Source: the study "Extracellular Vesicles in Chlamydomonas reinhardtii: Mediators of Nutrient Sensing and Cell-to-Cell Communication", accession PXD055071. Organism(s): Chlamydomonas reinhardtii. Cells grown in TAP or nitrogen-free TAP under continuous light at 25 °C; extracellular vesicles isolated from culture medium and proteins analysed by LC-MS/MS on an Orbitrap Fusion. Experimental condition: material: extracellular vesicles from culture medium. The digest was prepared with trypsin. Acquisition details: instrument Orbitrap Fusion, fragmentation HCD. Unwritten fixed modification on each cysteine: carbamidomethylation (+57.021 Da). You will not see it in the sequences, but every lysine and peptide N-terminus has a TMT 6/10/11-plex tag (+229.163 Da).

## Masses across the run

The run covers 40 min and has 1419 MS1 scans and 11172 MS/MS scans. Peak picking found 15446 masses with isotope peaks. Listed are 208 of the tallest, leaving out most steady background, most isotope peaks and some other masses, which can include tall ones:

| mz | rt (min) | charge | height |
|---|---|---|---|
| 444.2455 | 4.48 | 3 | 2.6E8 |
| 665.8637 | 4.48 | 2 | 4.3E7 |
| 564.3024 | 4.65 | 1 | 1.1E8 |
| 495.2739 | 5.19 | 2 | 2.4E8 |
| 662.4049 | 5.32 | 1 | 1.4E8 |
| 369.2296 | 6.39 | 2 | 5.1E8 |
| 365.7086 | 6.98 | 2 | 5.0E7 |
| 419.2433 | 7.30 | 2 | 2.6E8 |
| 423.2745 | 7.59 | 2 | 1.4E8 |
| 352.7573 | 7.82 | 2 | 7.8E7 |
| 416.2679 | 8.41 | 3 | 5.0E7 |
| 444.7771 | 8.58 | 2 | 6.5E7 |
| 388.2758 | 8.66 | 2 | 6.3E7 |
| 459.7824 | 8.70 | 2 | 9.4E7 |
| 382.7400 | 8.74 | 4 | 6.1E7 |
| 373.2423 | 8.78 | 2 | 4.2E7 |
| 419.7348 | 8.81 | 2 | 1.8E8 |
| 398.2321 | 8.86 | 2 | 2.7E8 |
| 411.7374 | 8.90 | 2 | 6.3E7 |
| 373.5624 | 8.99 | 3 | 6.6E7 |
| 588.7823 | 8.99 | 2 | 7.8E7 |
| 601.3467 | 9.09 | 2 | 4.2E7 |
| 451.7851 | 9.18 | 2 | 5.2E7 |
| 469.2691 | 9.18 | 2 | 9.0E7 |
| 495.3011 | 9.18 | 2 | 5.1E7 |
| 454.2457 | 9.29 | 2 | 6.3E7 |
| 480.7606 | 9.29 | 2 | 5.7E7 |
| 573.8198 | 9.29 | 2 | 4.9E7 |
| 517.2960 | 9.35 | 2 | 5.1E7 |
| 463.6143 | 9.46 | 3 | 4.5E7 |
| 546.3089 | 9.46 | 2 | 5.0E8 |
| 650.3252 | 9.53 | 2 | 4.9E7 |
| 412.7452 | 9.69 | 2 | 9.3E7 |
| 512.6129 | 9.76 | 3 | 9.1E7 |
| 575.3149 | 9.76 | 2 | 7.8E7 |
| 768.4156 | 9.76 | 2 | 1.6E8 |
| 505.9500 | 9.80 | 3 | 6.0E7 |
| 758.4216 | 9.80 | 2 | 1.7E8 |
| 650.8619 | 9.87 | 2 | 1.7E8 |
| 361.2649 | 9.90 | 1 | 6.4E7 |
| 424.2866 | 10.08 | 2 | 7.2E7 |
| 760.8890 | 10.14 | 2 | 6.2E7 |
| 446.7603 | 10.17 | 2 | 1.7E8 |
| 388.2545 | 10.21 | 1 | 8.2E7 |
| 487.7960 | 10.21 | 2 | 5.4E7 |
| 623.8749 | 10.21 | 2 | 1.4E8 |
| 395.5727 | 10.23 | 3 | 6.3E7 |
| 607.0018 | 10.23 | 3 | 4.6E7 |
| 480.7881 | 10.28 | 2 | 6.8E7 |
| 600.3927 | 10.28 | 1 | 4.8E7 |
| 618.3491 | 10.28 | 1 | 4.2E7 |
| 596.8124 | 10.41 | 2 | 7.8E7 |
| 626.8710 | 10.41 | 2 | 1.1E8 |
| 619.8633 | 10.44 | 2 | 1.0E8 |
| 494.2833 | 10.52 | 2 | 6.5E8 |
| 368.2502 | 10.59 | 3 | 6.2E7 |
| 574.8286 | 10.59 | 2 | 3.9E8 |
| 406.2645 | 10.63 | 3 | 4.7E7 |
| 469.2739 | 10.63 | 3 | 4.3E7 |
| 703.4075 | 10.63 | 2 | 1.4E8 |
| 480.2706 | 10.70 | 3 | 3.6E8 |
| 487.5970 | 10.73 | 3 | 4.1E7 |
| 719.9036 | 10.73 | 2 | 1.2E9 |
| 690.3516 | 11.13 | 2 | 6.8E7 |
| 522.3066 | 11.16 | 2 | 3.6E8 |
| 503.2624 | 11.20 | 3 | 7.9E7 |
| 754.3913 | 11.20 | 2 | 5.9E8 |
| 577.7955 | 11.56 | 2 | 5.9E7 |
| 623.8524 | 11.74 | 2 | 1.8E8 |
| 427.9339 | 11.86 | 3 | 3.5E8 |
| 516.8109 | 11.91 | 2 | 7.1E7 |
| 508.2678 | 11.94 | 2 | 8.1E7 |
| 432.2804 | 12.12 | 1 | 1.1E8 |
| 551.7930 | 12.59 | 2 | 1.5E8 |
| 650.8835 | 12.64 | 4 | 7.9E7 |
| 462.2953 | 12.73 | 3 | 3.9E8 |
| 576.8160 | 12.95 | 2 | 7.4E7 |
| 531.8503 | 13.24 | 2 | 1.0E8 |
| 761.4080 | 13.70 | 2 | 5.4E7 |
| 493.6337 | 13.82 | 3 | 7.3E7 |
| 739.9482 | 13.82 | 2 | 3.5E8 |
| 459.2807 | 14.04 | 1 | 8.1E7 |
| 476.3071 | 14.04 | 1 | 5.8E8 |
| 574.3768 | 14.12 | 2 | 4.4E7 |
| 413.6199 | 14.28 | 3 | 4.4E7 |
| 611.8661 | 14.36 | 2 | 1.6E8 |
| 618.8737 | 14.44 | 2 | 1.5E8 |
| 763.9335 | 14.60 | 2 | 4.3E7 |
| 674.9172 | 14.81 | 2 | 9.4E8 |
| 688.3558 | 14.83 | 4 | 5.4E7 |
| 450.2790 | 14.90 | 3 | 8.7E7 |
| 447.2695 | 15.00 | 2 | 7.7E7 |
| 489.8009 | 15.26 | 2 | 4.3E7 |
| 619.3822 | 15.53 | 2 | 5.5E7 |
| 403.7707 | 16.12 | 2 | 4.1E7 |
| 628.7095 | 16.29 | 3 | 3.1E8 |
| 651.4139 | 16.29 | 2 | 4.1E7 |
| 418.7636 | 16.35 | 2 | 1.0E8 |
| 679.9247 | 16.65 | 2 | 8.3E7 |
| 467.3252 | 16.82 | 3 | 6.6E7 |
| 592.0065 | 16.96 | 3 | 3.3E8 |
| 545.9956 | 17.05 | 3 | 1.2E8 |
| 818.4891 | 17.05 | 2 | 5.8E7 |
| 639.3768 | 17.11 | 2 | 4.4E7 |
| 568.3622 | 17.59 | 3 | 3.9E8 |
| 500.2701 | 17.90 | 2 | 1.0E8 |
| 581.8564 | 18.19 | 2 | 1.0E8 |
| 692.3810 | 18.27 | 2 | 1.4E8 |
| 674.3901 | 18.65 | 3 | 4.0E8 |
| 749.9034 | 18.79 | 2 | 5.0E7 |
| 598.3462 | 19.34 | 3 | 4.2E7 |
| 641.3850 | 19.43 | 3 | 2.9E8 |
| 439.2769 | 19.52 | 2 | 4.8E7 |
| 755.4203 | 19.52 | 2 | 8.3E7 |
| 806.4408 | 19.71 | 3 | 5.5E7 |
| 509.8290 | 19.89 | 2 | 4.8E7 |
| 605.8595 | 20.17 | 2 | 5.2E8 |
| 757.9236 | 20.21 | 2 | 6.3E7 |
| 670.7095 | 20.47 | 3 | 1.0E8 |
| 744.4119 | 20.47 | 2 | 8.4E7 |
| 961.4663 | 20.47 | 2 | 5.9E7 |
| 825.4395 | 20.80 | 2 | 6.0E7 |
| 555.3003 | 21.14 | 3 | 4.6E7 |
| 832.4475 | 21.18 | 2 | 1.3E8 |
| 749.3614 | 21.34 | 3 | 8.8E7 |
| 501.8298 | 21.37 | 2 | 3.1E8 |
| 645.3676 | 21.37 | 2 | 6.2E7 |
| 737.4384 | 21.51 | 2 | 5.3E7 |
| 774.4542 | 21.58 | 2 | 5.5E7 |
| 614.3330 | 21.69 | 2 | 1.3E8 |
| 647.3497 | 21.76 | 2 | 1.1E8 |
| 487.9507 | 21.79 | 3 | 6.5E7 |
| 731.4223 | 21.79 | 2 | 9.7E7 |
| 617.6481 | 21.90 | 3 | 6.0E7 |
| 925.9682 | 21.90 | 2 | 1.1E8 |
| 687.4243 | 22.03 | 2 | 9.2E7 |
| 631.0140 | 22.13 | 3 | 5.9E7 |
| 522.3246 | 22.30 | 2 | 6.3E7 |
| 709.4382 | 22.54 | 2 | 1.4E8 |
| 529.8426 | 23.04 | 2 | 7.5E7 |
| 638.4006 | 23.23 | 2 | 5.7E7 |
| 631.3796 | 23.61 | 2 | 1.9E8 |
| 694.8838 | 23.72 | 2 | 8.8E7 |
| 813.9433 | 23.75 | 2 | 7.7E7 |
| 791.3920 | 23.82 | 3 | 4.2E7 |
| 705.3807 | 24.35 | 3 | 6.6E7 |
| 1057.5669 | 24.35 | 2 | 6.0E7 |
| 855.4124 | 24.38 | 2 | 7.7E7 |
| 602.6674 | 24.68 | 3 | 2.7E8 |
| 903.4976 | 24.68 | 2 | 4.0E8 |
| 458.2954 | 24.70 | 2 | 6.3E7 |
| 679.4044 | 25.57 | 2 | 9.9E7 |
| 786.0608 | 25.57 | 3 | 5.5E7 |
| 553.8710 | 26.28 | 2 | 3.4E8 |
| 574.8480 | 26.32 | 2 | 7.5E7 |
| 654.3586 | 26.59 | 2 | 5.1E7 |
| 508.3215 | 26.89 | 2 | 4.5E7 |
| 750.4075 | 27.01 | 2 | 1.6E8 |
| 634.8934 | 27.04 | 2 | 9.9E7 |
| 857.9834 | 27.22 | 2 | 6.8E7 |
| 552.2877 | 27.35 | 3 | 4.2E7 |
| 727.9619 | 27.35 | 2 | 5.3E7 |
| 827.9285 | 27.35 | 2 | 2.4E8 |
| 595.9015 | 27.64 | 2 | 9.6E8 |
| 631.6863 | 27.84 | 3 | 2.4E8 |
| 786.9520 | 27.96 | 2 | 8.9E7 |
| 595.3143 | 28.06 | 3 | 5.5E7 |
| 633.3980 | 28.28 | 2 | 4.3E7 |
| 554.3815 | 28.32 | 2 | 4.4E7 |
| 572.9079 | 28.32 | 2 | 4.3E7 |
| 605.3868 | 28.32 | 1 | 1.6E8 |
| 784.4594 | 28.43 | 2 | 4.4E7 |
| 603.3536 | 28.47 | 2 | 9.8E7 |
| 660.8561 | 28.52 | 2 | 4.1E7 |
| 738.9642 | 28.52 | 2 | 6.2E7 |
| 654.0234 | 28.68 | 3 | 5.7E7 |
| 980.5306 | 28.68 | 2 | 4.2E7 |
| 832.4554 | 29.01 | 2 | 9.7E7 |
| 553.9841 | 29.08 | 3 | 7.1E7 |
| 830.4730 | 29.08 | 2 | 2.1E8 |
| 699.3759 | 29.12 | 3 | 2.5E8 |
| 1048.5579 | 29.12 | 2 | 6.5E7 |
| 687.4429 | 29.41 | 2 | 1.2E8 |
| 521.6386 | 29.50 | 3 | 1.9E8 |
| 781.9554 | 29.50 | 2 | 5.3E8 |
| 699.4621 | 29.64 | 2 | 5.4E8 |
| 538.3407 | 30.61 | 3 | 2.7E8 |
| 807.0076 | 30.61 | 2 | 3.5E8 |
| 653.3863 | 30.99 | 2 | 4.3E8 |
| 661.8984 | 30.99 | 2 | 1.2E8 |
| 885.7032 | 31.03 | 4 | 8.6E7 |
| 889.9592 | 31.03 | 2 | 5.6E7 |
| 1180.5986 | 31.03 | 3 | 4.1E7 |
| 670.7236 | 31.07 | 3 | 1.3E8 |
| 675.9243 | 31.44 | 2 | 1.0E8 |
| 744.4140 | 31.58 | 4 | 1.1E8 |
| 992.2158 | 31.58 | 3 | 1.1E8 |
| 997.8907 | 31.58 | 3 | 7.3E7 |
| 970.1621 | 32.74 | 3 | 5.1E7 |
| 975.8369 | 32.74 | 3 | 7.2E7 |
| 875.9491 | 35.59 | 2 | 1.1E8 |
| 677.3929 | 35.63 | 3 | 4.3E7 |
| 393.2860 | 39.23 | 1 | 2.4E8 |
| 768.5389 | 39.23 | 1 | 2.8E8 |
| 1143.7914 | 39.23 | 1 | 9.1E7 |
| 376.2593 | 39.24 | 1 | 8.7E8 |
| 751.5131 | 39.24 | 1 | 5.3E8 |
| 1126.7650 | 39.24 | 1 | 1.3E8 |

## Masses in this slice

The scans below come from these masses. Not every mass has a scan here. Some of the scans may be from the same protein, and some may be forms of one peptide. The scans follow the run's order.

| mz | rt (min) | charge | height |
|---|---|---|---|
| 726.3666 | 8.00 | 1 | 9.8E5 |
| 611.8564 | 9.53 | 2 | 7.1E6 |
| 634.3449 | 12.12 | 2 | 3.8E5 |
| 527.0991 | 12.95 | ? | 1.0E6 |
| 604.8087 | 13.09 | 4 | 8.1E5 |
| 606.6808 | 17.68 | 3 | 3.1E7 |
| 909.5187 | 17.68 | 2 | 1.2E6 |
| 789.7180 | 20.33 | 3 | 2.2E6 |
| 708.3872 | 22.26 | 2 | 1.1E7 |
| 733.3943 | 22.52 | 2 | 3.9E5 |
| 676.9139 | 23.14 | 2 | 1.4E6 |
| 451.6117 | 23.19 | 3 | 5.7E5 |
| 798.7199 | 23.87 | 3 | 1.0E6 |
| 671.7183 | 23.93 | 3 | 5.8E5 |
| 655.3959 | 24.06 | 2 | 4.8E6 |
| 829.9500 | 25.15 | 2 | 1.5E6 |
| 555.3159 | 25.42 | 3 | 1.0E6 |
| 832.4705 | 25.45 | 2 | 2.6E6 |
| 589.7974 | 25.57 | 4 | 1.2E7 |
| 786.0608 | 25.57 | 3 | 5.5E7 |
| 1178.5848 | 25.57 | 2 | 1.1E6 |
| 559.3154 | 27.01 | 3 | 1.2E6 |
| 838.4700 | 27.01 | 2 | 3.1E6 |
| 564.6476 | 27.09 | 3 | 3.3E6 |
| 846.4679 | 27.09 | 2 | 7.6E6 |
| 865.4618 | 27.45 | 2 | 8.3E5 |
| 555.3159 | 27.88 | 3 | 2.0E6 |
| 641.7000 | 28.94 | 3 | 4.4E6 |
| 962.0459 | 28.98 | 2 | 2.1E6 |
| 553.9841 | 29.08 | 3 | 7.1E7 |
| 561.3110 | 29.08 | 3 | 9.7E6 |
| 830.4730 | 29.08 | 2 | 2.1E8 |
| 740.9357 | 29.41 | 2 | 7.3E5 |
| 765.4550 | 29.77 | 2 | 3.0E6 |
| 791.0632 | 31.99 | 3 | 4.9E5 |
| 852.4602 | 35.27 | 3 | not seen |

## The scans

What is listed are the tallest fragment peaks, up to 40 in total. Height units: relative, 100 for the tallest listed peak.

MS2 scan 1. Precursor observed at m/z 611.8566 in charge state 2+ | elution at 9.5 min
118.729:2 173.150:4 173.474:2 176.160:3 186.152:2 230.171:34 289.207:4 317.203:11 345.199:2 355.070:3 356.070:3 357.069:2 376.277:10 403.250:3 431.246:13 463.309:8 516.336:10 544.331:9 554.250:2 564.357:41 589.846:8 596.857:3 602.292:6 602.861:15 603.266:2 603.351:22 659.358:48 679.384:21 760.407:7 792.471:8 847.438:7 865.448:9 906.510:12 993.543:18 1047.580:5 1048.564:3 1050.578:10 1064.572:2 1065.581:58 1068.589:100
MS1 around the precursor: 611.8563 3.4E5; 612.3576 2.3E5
ID: SNIDTSK
Certainty: 0.99
Marked peaks:
tag ion: 230.171
a1: 289.207
b1: 317.203
y1: 376.277
a2: 403.250
b2: 431.246
y2: 463.309
a3: 516.336
b3: 544.331
y3: 564.357
b4: 659.358
y4: 679.384
b5: 760.407
y5: 792.471
b6: 847.438
y6: 906.510

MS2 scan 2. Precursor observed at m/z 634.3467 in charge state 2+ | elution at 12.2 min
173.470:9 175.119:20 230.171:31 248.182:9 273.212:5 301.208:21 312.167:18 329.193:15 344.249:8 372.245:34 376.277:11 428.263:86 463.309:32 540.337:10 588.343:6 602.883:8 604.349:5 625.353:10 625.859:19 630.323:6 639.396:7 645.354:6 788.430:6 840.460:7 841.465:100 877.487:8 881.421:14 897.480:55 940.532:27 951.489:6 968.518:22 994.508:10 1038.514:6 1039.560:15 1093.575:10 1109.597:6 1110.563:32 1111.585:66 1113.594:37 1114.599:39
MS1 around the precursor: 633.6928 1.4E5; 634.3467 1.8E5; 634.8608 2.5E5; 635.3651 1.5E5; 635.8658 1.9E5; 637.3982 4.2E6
ID: SYAEGSGIVR
Certainty: 0.90
Marked peaks:
y1: 175.119
tag ion: 230.171
y6: 588.343
y8: 788.430
b7: 881.421
y9: 951.489
b8: 994.508
b9: 1093.575

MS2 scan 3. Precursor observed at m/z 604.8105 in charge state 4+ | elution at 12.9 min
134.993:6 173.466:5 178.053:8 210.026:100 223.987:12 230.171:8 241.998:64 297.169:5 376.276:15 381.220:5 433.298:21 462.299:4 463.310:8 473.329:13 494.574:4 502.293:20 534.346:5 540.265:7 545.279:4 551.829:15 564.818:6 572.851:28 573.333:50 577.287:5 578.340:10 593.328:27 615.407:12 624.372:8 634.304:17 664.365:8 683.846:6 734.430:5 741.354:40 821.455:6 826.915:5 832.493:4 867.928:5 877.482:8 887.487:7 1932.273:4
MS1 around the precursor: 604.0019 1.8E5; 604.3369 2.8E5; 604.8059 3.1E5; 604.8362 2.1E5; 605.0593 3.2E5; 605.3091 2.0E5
ID: TGVHHYGGN[+0.9840]NVDLGTACGK
Certainty: 0.85
Other candidates: TGVHHYGGNN[+0.9840]VDLGTACGK (confidence 0.05)
Marked peaks (first sequence):
tag ion: 230.171
y3++: 297.169
y1: 376.276
b5++: 381.220
y2: 433.298
b12+++: 494.574
b9++: 577.287
y3: 593.328
b4: 624.372
b10++: 634.304
y4: 664.365
b11++: 683.846
b12++: 741.354
b15-H2O++: 867.928

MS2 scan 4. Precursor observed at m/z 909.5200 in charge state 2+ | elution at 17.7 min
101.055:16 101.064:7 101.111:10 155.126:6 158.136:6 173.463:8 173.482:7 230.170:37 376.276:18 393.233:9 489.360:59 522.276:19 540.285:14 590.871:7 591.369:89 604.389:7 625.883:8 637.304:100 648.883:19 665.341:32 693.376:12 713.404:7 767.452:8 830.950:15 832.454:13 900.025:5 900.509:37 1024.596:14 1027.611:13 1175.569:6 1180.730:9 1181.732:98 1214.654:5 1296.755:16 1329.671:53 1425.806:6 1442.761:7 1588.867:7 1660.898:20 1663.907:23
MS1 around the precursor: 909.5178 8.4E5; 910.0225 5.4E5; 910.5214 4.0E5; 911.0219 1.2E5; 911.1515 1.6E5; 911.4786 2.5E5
ID: YEN[+0.9840]GKYDIK
Certainty: 0.99
Marked peaks:
tag ion: 230.170
y1: 376.276
b1: 393.233
y2: 489.360
b2: 522.276
y6++: 591.369
y3: 604.389
b3: 637.304
y7++: 648.883
b7++: 665.341
int(N[+0.9840]GKY): 693.376
y8++: 713.404
y4: 767.452
parent-H2O++: 900.509
y6: 1181.732
b6: 1214.654
y7: 1296.755
b7: 1329.671
y8: 1425.806
b8: 1442.761

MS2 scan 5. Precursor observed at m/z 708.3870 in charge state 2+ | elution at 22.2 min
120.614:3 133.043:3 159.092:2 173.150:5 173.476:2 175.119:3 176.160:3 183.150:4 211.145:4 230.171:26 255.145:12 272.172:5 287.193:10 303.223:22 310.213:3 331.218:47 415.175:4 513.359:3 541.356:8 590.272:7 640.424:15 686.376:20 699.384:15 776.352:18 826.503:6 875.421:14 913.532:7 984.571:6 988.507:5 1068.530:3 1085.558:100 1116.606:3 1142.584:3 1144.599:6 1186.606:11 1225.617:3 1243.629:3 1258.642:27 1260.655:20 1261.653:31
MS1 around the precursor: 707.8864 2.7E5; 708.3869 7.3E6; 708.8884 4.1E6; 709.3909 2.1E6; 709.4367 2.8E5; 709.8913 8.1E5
ID: TPIVWSACPR
Certainty: 0.99
Marked peaks:
C(cam) immonium: 133.043
W immonium: 159.092
y1: 175.119
int(PI-CO): 183.150
int(PI): 211.145
tag ion: 230.171
y2-NH3: 255.145
y2: 272.172
a1: 303.223
int(PIV): 310.213
b1: 331.218
y3-NH3: 415.175
a3: 513.359
b3: 541.356
y5: 590.272
b4: 640.424
parent-H2O++: 699.384
y6: 776.352
b5: 826.503
y7: 875.421
b6: 913.532
b7: 984.571
y8: 988.507
y9-NH3: 1068.530
y9: 1085.558
a8: 1116.606
b8: 1144.599

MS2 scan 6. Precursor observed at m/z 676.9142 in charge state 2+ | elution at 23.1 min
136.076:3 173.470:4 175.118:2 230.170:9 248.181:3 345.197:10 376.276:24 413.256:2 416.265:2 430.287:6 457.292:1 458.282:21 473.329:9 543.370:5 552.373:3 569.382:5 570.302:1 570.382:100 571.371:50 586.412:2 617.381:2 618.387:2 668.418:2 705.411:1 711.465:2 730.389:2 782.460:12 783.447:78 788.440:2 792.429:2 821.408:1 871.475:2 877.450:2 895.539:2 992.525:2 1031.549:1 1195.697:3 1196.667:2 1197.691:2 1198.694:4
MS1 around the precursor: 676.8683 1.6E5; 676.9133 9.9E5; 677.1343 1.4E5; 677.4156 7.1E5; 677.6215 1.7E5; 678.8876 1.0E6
ID: DLLPN[+0.9840]PPK
Certainty: 0.99
Marked peaks:
tag ion: 230.170
b1: 345.197
y1: 376.276
a2: 430.287
b2: 458.282
y2: 473.329
a3: 543.370
y3-H2O: 552.373
y3: 570.382
b3: 571.371
b4: 668.418
y5: 782.460
b5: 783.447
y6: 895.539

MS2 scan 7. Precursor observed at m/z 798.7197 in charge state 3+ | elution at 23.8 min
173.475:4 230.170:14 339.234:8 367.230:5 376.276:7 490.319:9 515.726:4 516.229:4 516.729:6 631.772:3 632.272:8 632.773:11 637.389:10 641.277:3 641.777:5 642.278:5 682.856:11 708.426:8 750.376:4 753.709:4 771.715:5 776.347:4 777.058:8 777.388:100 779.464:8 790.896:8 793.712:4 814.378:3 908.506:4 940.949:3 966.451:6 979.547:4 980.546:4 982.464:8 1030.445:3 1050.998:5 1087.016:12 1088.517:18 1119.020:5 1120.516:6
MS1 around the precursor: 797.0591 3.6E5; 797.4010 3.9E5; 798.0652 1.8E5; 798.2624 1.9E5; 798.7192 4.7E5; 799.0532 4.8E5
ID: no confident match

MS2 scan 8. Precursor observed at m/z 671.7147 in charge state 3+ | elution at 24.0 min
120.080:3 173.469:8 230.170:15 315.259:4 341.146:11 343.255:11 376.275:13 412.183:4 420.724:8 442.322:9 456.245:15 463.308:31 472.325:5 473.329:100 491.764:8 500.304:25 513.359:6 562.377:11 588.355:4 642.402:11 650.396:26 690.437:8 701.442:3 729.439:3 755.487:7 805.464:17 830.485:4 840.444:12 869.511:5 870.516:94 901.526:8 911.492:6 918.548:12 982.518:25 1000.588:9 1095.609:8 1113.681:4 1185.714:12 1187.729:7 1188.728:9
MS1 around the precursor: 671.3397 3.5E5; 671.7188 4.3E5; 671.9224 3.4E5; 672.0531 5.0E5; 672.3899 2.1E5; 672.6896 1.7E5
ID: QAAPGADAAIIDQVSK
Certainty: 0.90
Marked peaks:
tag ion: 230.170
int(PGAD): 341.146
y1: 376.275
int(PGADA): 412.183
int(IDQV): 456.245
y2: 463.308
b3: 500.304
y3: 562.377
y4: 690.437
y5: 805.464
b7: 840.444
y6-NH3: 901.526
y6: 918.548
b9: 982.518
b10: 1095.609
Another precursor seems to contribute: LVAEIDPK/2 at m/z 671.92, with b2 442.322, y2 473.329, b3 513.359, y3 588.355, b4 642.402, y4 701.442, b5 755.487, y5 830.485, b6 870.516, y7 1000.588

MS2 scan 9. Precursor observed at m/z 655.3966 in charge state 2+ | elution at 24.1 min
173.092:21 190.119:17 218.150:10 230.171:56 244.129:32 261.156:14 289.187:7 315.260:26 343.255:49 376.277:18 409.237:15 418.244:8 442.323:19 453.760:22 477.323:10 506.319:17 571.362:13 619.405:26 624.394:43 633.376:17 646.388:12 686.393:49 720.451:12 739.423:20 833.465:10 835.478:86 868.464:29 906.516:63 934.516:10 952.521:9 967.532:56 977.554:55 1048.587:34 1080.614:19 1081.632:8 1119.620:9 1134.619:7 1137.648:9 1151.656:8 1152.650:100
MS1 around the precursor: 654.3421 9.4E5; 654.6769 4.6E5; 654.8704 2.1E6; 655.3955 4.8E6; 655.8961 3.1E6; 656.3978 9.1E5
ID: IVEDFTK
Certainty: 0.90
Marked peaks:
tag ion: 230.171
a1: 315.260
b1: 343.255
y1: 376.277
b2: 442.323
y2: 477.323
b3: 571.362
y3: 624.394
parent-H2O++: 646.388
b4: 686.393
y4: 739.423
b5: 833.465
y5: 868.464
a6: 906.516
b6: 934.516
y6: 967.532

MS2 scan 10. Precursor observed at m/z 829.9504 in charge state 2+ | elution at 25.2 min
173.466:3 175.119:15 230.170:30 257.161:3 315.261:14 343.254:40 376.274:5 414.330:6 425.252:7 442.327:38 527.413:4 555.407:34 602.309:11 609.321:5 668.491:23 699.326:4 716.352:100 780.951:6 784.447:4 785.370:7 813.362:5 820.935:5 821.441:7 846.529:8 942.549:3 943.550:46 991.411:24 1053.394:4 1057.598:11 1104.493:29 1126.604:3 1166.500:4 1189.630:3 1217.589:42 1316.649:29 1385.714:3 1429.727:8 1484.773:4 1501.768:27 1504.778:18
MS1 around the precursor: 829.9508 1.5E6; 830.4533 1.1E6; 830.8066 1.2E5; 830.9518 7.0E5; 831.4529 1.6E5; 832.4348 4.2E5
ID: LVIICN[+0.9840]NCPAVR
Certainty: 0.99
Marked peaks:
y1: 175.119
tag ion: 230.170
y2-NH3: 257.161
a1: 315.261
b1: 343.254
a2: 414.330
y4-NH3: 425.252
b2: 442.327
a3: 527.413
b3: 555.407
y5: 602.309
b4: 668.491
y6-NH3: 699.326
y6: 716.352
parent-NH3++: 821.441
b6: 943.550
y8: 991.411
b7: 1057.598
y9: 1104.493
y10: 1217.589
y11: 1316.649
b10: 1385.714
b11: 1484.773

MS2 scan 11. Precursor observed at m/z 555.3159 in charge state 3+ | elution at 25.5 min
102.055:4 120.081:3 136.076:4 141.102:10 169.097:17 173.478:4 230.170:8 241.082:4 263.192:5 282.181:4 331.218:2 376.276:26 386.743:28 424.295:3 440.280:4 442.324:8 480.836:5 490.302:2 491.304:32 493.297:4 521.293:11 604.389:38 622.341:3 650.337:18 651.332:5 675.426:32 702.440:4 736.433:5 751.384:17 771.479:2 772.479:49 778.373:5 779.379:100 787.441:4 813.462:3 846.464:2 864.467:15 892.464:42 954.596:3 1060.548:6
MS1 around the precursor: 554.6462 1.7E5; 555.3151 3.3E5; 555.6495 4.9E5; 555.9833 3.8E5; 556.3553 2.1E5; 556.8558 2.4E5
ID: TW[+3.9949]EEIPALDK
Certainty: 0.90
Marked peaks:
E immonium: 102.055
int(PA-CO): 141.102
int(PA): 169.097
tag ion: 230.170
int(IPA): 282.181
b1: 331.218
y1: 376.276
y5++: 386.743
y2: 491.304
a2: 493.297
b2: 521.293
y3: 604.389
a3: 622.341
b3: 650.337
y4: 675.426
a4: 751.384
y5: 772.479
b4: 779.379
a5: 864.467
b5: 892.464
b7: 1060.548

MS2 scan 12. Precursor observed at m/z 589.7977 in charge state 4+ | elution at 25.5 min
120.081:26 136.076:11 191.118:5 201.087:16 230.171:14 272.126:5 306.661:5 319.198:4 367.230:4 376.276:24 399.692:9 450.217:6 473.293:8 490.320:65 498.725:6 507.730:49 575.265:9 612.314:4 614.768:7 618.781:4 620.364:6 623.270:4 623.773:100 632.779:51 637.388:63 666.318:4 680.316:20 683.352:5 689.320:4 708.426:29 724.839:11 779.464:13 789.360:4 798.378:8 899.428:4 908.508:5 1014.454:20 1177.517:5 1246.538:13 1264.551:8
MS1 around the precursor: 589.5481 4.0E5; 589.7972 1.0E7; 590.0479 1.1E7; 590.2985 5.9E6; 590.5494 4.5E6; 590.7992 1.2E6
ID: HMNADTDYSIAEAAFNK
Certainty: 0.99
Marked peaks:
F immonium: 120.081
Y immonium: 136.076
int(AE): 201.087
tag ion: 230.171
int(AEA): 272.126
b3++: 306.661
y3++: 319.198
b1: 367.230
y1: 376.276
b5++: 399.692
b6++: 450.217
y2-NH3: 473.293
y2: 490.320
b7-H2O++: 498.725
b7++: 507.730
b3: 612.314
y3-NH3: 620.364
b9-H2O++: 623.773
b9++: 632.779
y3: 637.388
b4-NH3: 666.318
b10-H2O++: 680.316
b4: 683.352
b10++: 689.320
y4: 708.426
b11++: 724.839
y5: 779.464
b12++: 789.360
b5: 798.378
b6: 899.428
y6: 908.508
b7: 1014.454
b8: 1177.517
b9-H2O: 1246.538
b9: 1264.551

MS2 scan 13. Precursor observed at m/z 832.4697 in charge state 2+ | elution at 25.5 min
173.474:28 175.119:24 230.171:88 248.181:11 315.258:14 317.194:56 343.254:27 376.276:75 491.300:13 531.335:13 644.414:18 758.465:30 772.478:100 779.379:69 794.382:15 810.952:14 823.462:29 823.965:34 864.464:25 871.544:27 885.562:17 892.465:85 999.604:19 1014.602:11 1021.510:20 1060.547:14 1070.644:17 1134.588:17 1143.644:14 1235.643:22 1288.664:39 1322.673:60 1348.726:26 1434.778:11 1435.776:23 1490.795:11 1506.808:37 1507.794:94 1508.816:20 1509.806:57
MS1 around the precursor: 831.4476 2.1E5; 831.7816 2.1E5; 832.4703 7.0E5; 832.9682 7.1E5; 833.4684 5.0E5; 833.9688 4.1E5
Same neutral mass as scan 11, in a different charge state and at about the same time. Shared peaks include scan 11's b4, b5, b7, y1, y2 and y5.
ID: TW[+3.9949]EEIPALDK
Certainty: 0.90
Marked peaks:
tag ion: 230.171
y1: 376.276
y2: 491.300
y5: 772.478
b4: 779.379
parent-H2O++: 823.462
parent-H2O++ isotope: 823.965
a5: 864.464
y6: 885.562
b5: 892.465
y7: 1014.602
b7: 1060.547
y8: 1143.644
b9: 1288.664

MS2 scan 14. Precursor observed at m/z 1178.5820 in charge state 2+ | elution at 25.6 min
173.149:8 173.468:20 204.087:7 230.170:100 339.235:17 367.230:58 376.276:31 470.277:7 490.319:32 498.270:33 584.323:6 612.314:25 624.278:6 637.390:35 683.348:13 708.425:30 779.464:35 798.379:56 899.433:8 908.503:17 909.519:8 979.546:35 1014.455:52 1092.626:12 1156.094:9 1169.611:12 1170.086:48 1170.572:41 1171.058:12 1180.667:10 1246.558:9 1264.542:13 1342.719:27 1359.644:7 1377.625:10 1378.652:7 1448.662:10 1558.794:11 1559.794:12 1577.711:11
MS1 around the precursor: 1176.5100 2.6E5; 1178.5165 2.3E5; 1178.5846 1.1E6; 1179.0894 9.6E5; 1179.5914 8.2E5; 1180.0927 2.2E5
Same neutral mass as scan 12, in a different charge state and at about the same time. The peaks in common include scan 12's b7, b9, y1, y2, y3, y4, y5 and y6.
ID: HMNADTDYSIAEAAFNK
Certainty: 0.99
Marked peaks:
tag ion: 230.170
a1: 339.235
b1: 367.230
y1: 376.276
a2: 470.277
y2: 490.319
b2: 498.270
a3: 584.323
b3: 612.314
y3: 637.390
b4: 683.348
y4: 708.425
y5: 779.464
b5: 798.379
b6: 899.433
y6: 908.503
y7: 979.546
b7: 1014.455
y8: 1092.626
parent-NH3++: 1170.086
b9: 1264.542
y10: 1342.719
b10: 1377.625
b11: 1448.662
y12: 1558.794
y12 isotope: 1559.794
b12: 1577.711

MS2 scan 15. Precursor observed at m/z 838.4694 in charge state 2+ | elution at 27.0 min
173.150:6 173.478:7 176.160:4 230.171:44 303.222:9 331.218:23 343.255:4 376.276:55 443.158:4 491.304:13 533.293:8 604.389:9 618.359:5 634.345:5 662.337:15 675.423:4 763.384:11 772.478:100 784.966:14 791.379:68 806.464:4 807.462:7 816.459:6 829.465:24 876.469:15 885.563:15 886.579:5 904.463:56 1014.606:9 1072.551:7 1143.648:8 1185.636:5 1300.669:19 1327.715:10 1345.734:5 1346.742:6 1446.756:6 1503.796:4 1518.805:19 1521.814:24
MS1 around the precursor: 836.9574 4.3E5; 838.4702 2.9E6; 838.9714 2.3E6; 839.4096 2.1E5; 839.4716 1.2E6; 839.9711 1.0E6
Against scan 11, this peptide measures about 12.00 Da heavier. The peaks in common include scan 11's b1, y1, y2, y3, y4 and y5. Shifted by that mass: that scan's b2 to 533.293, b3 to 662.337, b4 to 791.379, b5 to 904.463, b7 to 1072.551.
ID: TW[+15.9949]EEIPALDK
Certainty: 0.90
Marked peaks:
tag ion: 230.171
a1: 303.222
b1: 331.218
y1: 376.276
y2: 491.304
b2: 533.293
y3: 604.389
a3: 634.345
b3: 662.337
y4: 675.423
a4: 763.384
y5: 772.478
b4: 791.379
parent-H2O++: 829.465
a5: 876.469
y6: 885.563
b5: 904.463
y7: 1014.606
b7: 1072.551
y8: 1143.648
b8: 1185.636
b9: 1300.669
y9-H2O: 1327.715
y9: 1345.734
y9 isotope: 1346.742

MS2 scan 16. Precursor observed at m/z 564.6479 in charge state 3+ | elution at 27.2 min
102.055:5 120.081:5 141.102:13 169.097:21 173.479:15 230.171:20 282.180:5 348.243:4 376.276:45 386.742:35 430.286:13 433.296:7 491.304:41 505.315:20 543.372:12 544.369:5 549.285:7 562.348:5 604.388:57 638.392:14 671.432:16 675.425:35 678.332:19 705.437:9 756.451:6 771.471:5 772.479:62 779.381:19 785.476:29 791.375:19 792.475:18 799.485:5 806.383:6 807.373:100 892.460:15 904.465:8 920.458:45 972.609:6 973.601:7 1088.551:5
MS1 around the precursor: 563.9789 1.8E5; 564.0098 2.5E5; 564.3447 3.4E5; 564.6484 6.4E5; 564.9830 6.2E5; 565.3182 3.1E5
Against scan 15, the neutral mass is about 16.00 Da heavier. Recurring here: scan 15's y1, y2, y3, y4 and y5. Shifted by that mass: scan 15's b2 to 549.285, b3 to 678.332, b4 to 807.373, b5 to 920.458, b7 to 1088.551.
ID: TW[+31.9898]EEIPALDK
Certainty: 0.90
Marked peaks:
E immonium: 102.055
int(PA-CO): 141.102
int(PA): 169.097
tag ion: 230.171
int(IPA): 282.180
y1: 376.276
y5++: 386.742
y2: 491.304
b2: 549.285
y3: 604.388
y4: 675.425
b3: 678.332
y5: 772.479
a4: 779.381
b4: 807.373
a5: 892.460
b5: 920.458
b7: 1088.551

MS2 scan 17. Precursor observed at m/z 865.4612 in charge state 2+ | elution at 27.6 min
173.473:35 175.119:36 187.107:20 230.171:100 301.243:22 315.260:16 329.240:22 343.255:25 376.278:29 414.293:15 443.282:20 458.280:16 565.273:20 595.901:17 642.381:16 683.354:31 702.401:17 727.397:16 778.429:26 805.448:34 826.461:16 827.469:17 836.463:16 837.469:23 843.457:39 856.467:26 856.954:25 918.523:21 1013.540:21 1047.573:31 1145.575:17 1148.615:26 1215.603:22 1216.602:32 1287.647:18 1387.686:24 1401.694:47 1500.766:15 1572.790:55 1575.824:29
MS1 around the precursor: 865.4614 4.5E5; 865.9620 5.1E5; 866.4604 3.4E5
ID: VNAAGYIETPFYR
Certainty: 0.99
Marked peaks:
y1: 175.119
tag ion: 230.171
a1: 301.243
b1: 329.240
b2: 443.282
y4-NH3: 565.273
b5: 642.381
y5: 683.354
b6: 805.448
parent-H2O++: 856.467
parent-NH3++: 856.954
b7: 918.523
b8: 1047.573
y9: 1145.575
b9: 1148.615
y10: 1216.602
y11: 1287.647
y12: 1401.694

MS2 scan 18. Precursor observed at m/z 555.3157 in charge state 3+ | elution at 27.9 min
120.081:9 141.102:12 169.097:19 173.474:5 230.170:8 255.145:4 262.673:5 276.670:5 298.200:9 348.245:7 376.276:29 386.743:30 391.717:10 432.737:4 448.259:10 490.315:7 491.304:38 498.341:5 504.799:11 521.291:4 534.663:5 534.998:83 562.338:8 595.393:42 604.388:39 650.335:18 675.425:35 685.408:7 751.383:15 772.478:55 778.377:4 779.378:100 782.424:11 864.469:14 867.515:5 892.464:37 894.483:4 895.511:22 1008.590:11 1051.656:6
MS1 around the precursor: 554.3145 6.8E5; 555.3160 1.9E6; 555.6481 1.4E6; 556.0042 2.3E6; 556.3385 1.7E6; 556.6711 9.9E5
The same neutral mass as scan 13, at another charge, but 2 min later. Shared peaks include scan 13's b4, b5, y1, y2 and y5.
ID: TW[+3.9949]EEIPALDK
Certainty: 0.90
Marked peaks:
int(PA-CO): 141.102
int(PA): 169.097
tag ion: 230.170
y1: 376.276
y5++: 386.743
y2: 491.304
b2: 521.291
y3: 604.388
b3: 650.335
y4: 675.425
a4: 751.383
y5: 772.478
b4: 779.378
a5: 864.469
b5: 892.464

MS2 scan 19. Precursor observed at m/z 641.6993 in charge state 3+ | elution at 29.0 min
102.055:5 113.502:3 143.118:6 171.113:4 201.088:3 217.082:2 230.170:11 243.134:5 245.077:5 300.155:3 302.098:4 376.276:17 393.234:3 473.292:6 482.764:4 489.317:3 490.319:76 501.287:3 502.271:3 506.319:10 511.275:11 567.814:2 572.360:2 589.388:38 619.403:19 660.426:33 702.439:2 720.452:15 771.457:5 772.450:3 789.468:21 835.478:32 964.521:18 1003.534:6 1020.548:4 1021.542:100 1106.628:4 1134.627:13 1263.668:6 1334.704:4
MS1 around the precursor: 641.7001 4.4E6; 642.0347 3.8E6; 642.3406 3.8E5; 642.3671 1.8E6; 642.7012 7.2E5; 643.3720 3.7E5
ID: YLLTDEGLEAVNK
Certainty: 0.99
Marked peaks:
E immonium: 102.055
int(GL-CO): 143.118
int(GL): 171.113
int(EA): 201.088
int(TD): 217.082
tag ion: 230.170
int(LE): 243.134
int(DE): 245.077
int(EGL): 300.155
int(DEG): 302.098
y1: 376.276
b1: 393.234
y2-NH3: 473.292
y2: 490.319
b2: 506.319
y3-NH3: 572.360
y3: 589.388
b3: 619.403
y4: 660.426
b4-H2O: 702.439
b4: 720.452
y5-H2O: 771.457
y5: 789.468
b5: 835.478
b6: 964.521
b7-H2O: 1003.534
b7: 1021.542
a8: 1106.628
b8: 1134.627
b9: 1263.668
b10: 1334.704

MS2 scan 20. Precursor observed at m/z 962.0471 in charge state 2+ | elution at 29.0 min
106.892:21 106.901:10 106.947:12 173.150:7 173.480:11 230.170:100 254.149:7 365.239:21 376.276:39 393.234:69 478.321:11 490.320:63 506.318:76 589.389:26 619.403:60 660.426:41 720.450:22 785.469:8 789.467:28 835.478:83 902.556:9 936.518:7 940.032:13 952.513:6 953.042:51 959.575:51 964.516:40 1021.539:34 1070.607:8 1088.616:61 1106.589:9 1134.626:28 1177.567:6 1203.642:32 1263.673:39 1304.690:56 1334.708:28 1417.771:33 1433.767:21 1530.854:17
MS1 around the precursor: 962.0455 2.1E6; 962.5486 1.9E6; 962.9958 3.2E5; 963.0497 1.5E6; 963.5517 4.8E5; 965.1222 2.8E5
Same neutral mass as scan 19, at another charge and at about the same time. Shared peaks include scan 19's b8, b9, b10, y1, y2, y3, y4 and y5.
ID: YLLTDEGLEAVNK
Certainty: 0.99
Marked peaks:
tag ion: 230.170
a1: 365.239
y1: 376.276
b1: 393.234
a2: 478.321
y2: 490.320
b2: 506.318
y3: 589.389
b3: 619.403
y4: 660.426
b4: 720.450
y5: 789.467
b5: 835.478
y6: 902.556
parent-H2O++: 953.042
y7: 959.575
b6: 964.516
b7: 1021.539
y8-H2O: 1070.607
y8: 1088.616
b8: 1134.626
y9: 1203.642
b9: 1263.673
y10: 1304.690
b10: 1334.708
y11: 1417.771
b11: 1433.767
y12: 1530.854

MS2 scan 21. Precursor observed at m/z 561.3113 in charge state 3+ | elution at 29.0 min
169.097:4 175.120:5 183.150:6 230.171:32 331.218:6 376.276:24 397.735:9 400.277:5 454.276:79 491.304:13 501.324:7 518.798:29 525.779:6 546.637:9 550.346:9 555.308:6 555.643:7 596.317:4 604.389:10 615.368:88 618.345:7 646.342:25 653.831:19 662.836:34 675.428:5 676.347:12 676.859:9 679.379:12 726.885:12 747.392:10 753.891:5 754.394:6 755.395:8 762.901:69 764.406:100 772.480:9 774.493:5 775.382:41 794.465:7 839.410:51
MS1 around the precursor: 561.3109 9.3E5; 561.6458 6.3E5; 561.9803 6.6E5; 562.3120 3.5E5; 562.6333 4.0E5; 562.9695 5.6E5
ID: no reliable match

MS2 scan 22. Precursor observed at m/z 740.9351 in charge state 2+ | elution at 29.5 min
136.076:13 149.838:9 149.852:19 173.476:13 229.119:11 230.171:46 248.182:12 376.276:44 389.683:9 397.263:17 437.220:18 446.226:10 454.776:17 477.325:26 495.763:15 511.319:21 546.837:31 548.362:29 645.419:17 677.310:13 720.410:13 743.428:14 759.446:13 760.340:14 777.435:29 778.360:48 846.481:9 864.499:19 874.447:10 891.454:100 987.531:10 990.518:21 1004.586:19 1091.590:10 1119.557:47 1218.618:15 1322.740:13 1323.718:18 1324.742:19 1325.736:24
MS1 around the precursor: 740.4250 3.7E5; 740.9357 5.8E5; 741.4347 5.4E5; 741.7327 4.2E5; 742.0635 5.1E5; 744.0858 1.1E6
ID: IIQVFDCK
Certainty: 0.60
Other candidates: another sequence or form (confidence 0.40)
Marked peaks:
tag ion: 230.171
y1: 376.276

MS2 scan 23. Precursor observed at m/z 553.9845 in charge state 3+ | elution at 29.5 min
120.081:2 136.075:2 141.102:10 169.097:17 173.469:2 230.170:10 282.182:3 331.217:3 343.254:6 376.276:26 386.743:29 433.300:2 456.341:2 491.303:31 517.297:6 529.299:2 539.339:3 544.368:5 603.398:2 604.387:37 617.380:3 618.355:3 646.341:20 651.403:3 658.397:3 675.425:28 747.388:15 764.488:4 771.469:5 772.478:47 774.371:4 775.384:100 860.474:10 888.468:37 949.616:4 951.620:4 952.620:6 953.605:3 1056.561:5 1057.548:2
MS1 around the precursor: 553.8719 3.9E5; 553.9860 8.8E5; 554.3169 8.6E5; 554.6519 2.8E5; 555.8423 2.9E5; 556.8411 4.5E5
Against scan 13, the neutral mass is about 3.99 Da lighter. Recurring here: scan 13's y1, y2 and y5. Shifted by that mass: scan 13's b4 to 775.384, b5 to 888.468, b7 to 1056.561.
ID: TWEEIPALDK
Certainty: 0.99
Marked peaks:
int(PA-CO): 141.102
int(PA): 169.097
tag ion: 230.170
int(IPA): 282.182
b1: 331.217
y1: 376.276
y5++: 386.743
y2: 491.303
b2: 517.297
y3: 604.387
b3: 646.341
y4-NH3: 658.397
y4: 675.425
a4: 747.388
y5: 772.478
b4: 775.384
a5: 860.474
b5: 888.468
b7: 1056.561

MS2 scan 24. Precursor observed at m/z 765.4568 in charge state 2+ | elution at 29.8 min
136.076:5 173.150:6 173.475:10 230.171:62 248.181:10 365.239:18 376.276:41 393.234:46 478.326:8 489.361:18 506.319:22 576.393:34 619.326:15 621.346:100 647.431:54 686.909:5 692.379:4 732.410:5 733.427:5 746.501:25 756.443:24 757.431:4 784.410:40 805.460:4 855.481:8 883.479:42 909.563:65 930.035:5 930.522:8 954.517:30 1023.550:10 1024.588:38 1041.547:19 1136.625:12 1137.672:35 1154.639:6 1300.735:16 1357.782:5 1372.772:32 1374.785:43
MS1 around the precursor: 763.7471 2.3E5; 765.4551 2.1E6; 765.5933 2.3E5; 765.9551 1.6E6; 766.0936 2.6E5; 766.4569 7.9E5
ID: YIDYVASLK
Certainty: 0.99
Marked peaks:
Y immonium: 136.076
tag ion: 230.171
a1: 365.239
y1: 376.276
b1: 393.234
a2: 478.326
y2: 489.361
b2: 506.319
y3: 576.393
b3: 621.346
y4: 647.431
y5: 746.501
parent-H2O++: 756.443
b4: 784.410
a5: 855.481
b5: 883.479
y6: 909.563
b6: 954.517
y7: 1024.588
b7: 1041.547
b8-H2O: 1136.625
y8: 1137.672
b8: 1154.639

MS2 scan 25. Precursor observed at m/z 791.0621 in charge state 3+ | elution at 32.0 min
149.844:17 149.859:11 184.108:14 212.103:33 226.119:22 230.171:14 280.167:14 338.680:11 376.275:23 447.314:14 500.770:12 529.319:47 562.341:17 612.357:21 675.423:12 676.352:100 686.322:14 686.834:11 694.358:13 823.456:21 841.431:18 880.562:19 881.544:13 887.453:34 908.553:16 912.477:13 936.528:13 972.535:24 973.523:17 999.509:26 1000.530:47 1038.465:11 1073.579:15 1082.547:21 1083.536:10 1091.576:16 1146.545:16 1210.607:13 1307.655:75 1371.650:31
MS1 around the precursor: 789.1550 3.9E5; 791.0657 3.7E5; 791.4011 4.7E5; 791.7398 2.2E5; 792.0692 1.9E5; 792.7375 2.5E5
ID: GEIM[+15.9949]PNIPQM[+15.9949]SAFWYAVR
Certainty: 0.99
Marked peaks:
int(PN-CO): 184.108
int(PN): 212.103
int(PQ): 226.119
tag ion: 230.171
b3: 529.319
b4-CH4SO: 612.357
b4: 676.352
y11++: 686.322
y5: 694.358
b6-CH4SO: 823.456
y6: 841.431
b6: 887.453
y7: 912.477
b7-CH4SO: 936.528
a7: 972.535
y8: 999.509
b7: 1000.530
y9-CH4SO: 1082.547
y9: 1146.545
y10-CH4SO: 1210.607
y11-CH4SO: 1307.655
y11: 1371.650

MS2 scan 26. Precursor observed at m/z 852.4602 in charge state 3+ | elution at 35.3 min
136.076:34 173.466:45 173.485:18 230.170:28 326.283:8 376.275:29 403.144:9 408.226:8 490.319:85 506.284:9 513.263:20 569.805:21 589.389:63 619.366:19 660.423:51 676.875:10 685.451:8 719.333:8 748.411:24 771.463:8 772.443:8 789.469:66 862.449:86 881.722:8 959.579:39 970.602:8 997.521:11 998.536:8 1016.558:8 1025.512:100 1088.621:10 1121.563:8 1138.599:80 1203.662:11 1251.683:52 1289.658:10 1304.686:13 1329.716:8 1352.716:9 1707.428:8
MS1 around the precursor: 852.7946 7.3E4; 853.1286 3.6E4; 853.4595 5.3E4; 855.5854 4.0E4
Compared with scan 20, this peptide measures about 632.28 Da heavier. Shared peaks include that scan's y2, y3, y4, y5, y7, y8, y9 and y10. Shifted by that mass: that scan's b1 to 1025.512 (b6 here), b2 to 1138.599 (b7 here), b3 to 1251.683 (b8 here), b4 to 1352.716 (b9 here).
ID: EFLENYLLTDEGLEAVNK
Certainty: 0.99
Marked peaks:
Y immonium: 136.076
tag ion: 230.170
y1: 376.275
int(TDEG): 403.144
y2: 490.319
b2: 506.284
y3: 589.389
b3: 619.366
y4: 660.423
b4: 748.411
y5-H2O: 771.463
y5-NH3: 772.443
y5: 789.469
b5: 862.449
y7: 959.579
a6: 997.521
y16-H2O++: 1016.558
b6: 1025.512
y8: 1088.621
b7-NH3: 1121.563
b7: 1138.599
y9: 1203.662
b8: 1251.683
y10: 1304.686
b9: 1352.716

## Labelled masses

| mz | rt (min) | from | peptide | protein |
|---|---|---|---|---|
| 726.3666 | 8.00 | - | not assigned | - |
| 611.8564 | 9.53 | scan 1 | SNIDTSK | malE |
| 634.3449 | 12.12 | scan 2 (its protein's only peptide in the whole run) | SYAEGSGIVR | Uncharacterized protein (A8HR60) (rests on one peptide) |
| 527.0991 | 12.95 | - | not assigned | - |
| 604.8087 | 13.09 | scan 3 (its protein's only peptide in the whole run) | TGVHHYGGN[+0.9840]NVDLGTACGK (site uncertain) | Ribosomal protein eL8/eL30/eS12/Gadd45 domain-containing protein (A8ICT1) (rests on one peptide) |
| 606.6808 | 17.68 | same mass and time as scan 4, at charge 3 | YEN[+0.9840]GKYDIK | malE |
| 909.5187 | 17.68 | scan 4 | YEN[+0.9840]GKYDIK | malE |
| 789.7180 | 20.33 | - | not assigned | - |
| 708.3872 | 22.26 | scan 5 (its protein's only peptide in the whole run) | TPIVWSACPR | Pherophorin domain-containing protein (A0A2K3E7T6) (rests on one peptide) |
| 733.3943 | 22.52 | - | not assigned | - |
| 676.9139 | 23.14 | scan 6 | DLLPN[+0.9840]PPK | malE |
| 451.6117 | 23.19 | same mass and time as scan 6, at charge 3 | DLLPN[+0.9840]PPK | malE |
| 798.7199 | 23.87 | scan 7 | not assigned | - |
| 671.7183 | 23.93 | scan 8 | QAAPGADAAIIDQVSK | DHC10 |
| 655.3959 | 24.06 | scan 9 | IVEDFTK | rpoB1 |
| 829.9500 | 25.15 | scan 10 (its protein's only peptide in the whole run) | LVIICN[+0.9840]NCPAVR | Ribosomal protein eL8/eL30/eS12/Gadd45 domain-containing protein (A8ICT1) (rests on one peptide) |
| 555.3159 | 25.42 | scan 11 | TW[+3.9949]EEIPALDK | malE |
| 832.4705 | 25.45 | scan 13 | TW[+3.9949]EEIPALDK | malE |
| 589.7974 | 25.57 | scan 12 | HMNADTDYSIAEAAFNK | malE |
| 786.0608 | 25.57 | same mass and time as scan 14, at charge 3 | HMNADTDYSIAEAAFNK | malE |
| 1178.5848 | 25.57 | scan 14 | HMNADTDYSIAEAAFNK | malE |
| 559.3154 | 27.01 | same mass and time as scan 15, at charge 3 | TW[+15.9949]EEIPALDK | malE |
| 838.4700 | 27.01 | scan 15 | TW[+15.9949]EEIPALDK | malE |
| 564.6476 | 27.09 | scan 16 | TW[+31.9898]EEIPALDK | malE |
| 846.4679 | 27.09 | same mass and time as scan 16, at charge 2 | TW[+31.9898]EEIPALDK | malE |
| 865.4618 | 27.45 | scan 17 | VNAAGYIETPFYR | rpoB1 |
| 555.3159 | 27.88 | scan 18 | TW[+3.9949]EEIPALDK | malE |
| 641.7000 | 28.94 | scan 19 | YLLTDEGLEAVNK | malE |
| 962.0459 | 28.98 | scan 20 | YLLTDEGLEAVNK | malE |
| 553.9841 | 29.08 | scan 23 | TWEEIPALDK | malE |
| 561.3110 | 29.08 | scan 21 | not assigned | - |
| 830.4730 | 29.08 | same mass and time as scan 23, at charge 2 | TWEEIPALDK | malE |
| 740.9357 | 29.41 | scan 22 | IIQVFDCK (uncertain) | DHC10, if the peptide is right |
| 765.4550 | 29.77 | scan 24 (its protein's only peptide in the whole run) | YIDYVASLK | Uncharacterized protein (A8JGS4) (rests on one peptide) |
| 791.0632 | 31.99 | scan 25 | GEIM[+15.9949]PNIPQM[+15.9949]SAFWYAVR | malE |
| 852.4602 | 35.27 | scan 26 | EFLENYLLTDEGLEAVNK | malE |

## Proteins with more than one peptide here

- Scans 1, 4, 6, 11, 12, 13, 14, 15, 16, 18, 19, 20, 23, 25 and 26: 8 peptides of Maltose/maltodextrin-binding periplasmic protein (malE, P0AEX9, Escherichia coli). These scans cover residues 146-163, 197-205, 229-245, 259-265, 304-321 and 353-370 of its 396 residues.
- Scans 3 and 10: 2 peptides of Ribosomal protein eL8/eL30/eS12/Gadd45 domain-containing protein (CHLRE_10g420750v5, A8ICT1). These scans cover residues 46-57 and 70-88 of its 110 residues.
- Scans 9 and 17: 2 peptides of DNA-directed RNA polymerase subunit beta N-terminal section (rpoB1, Q8HTL6). These scans cover residues 663-675 and 722-728 of its 822 residues.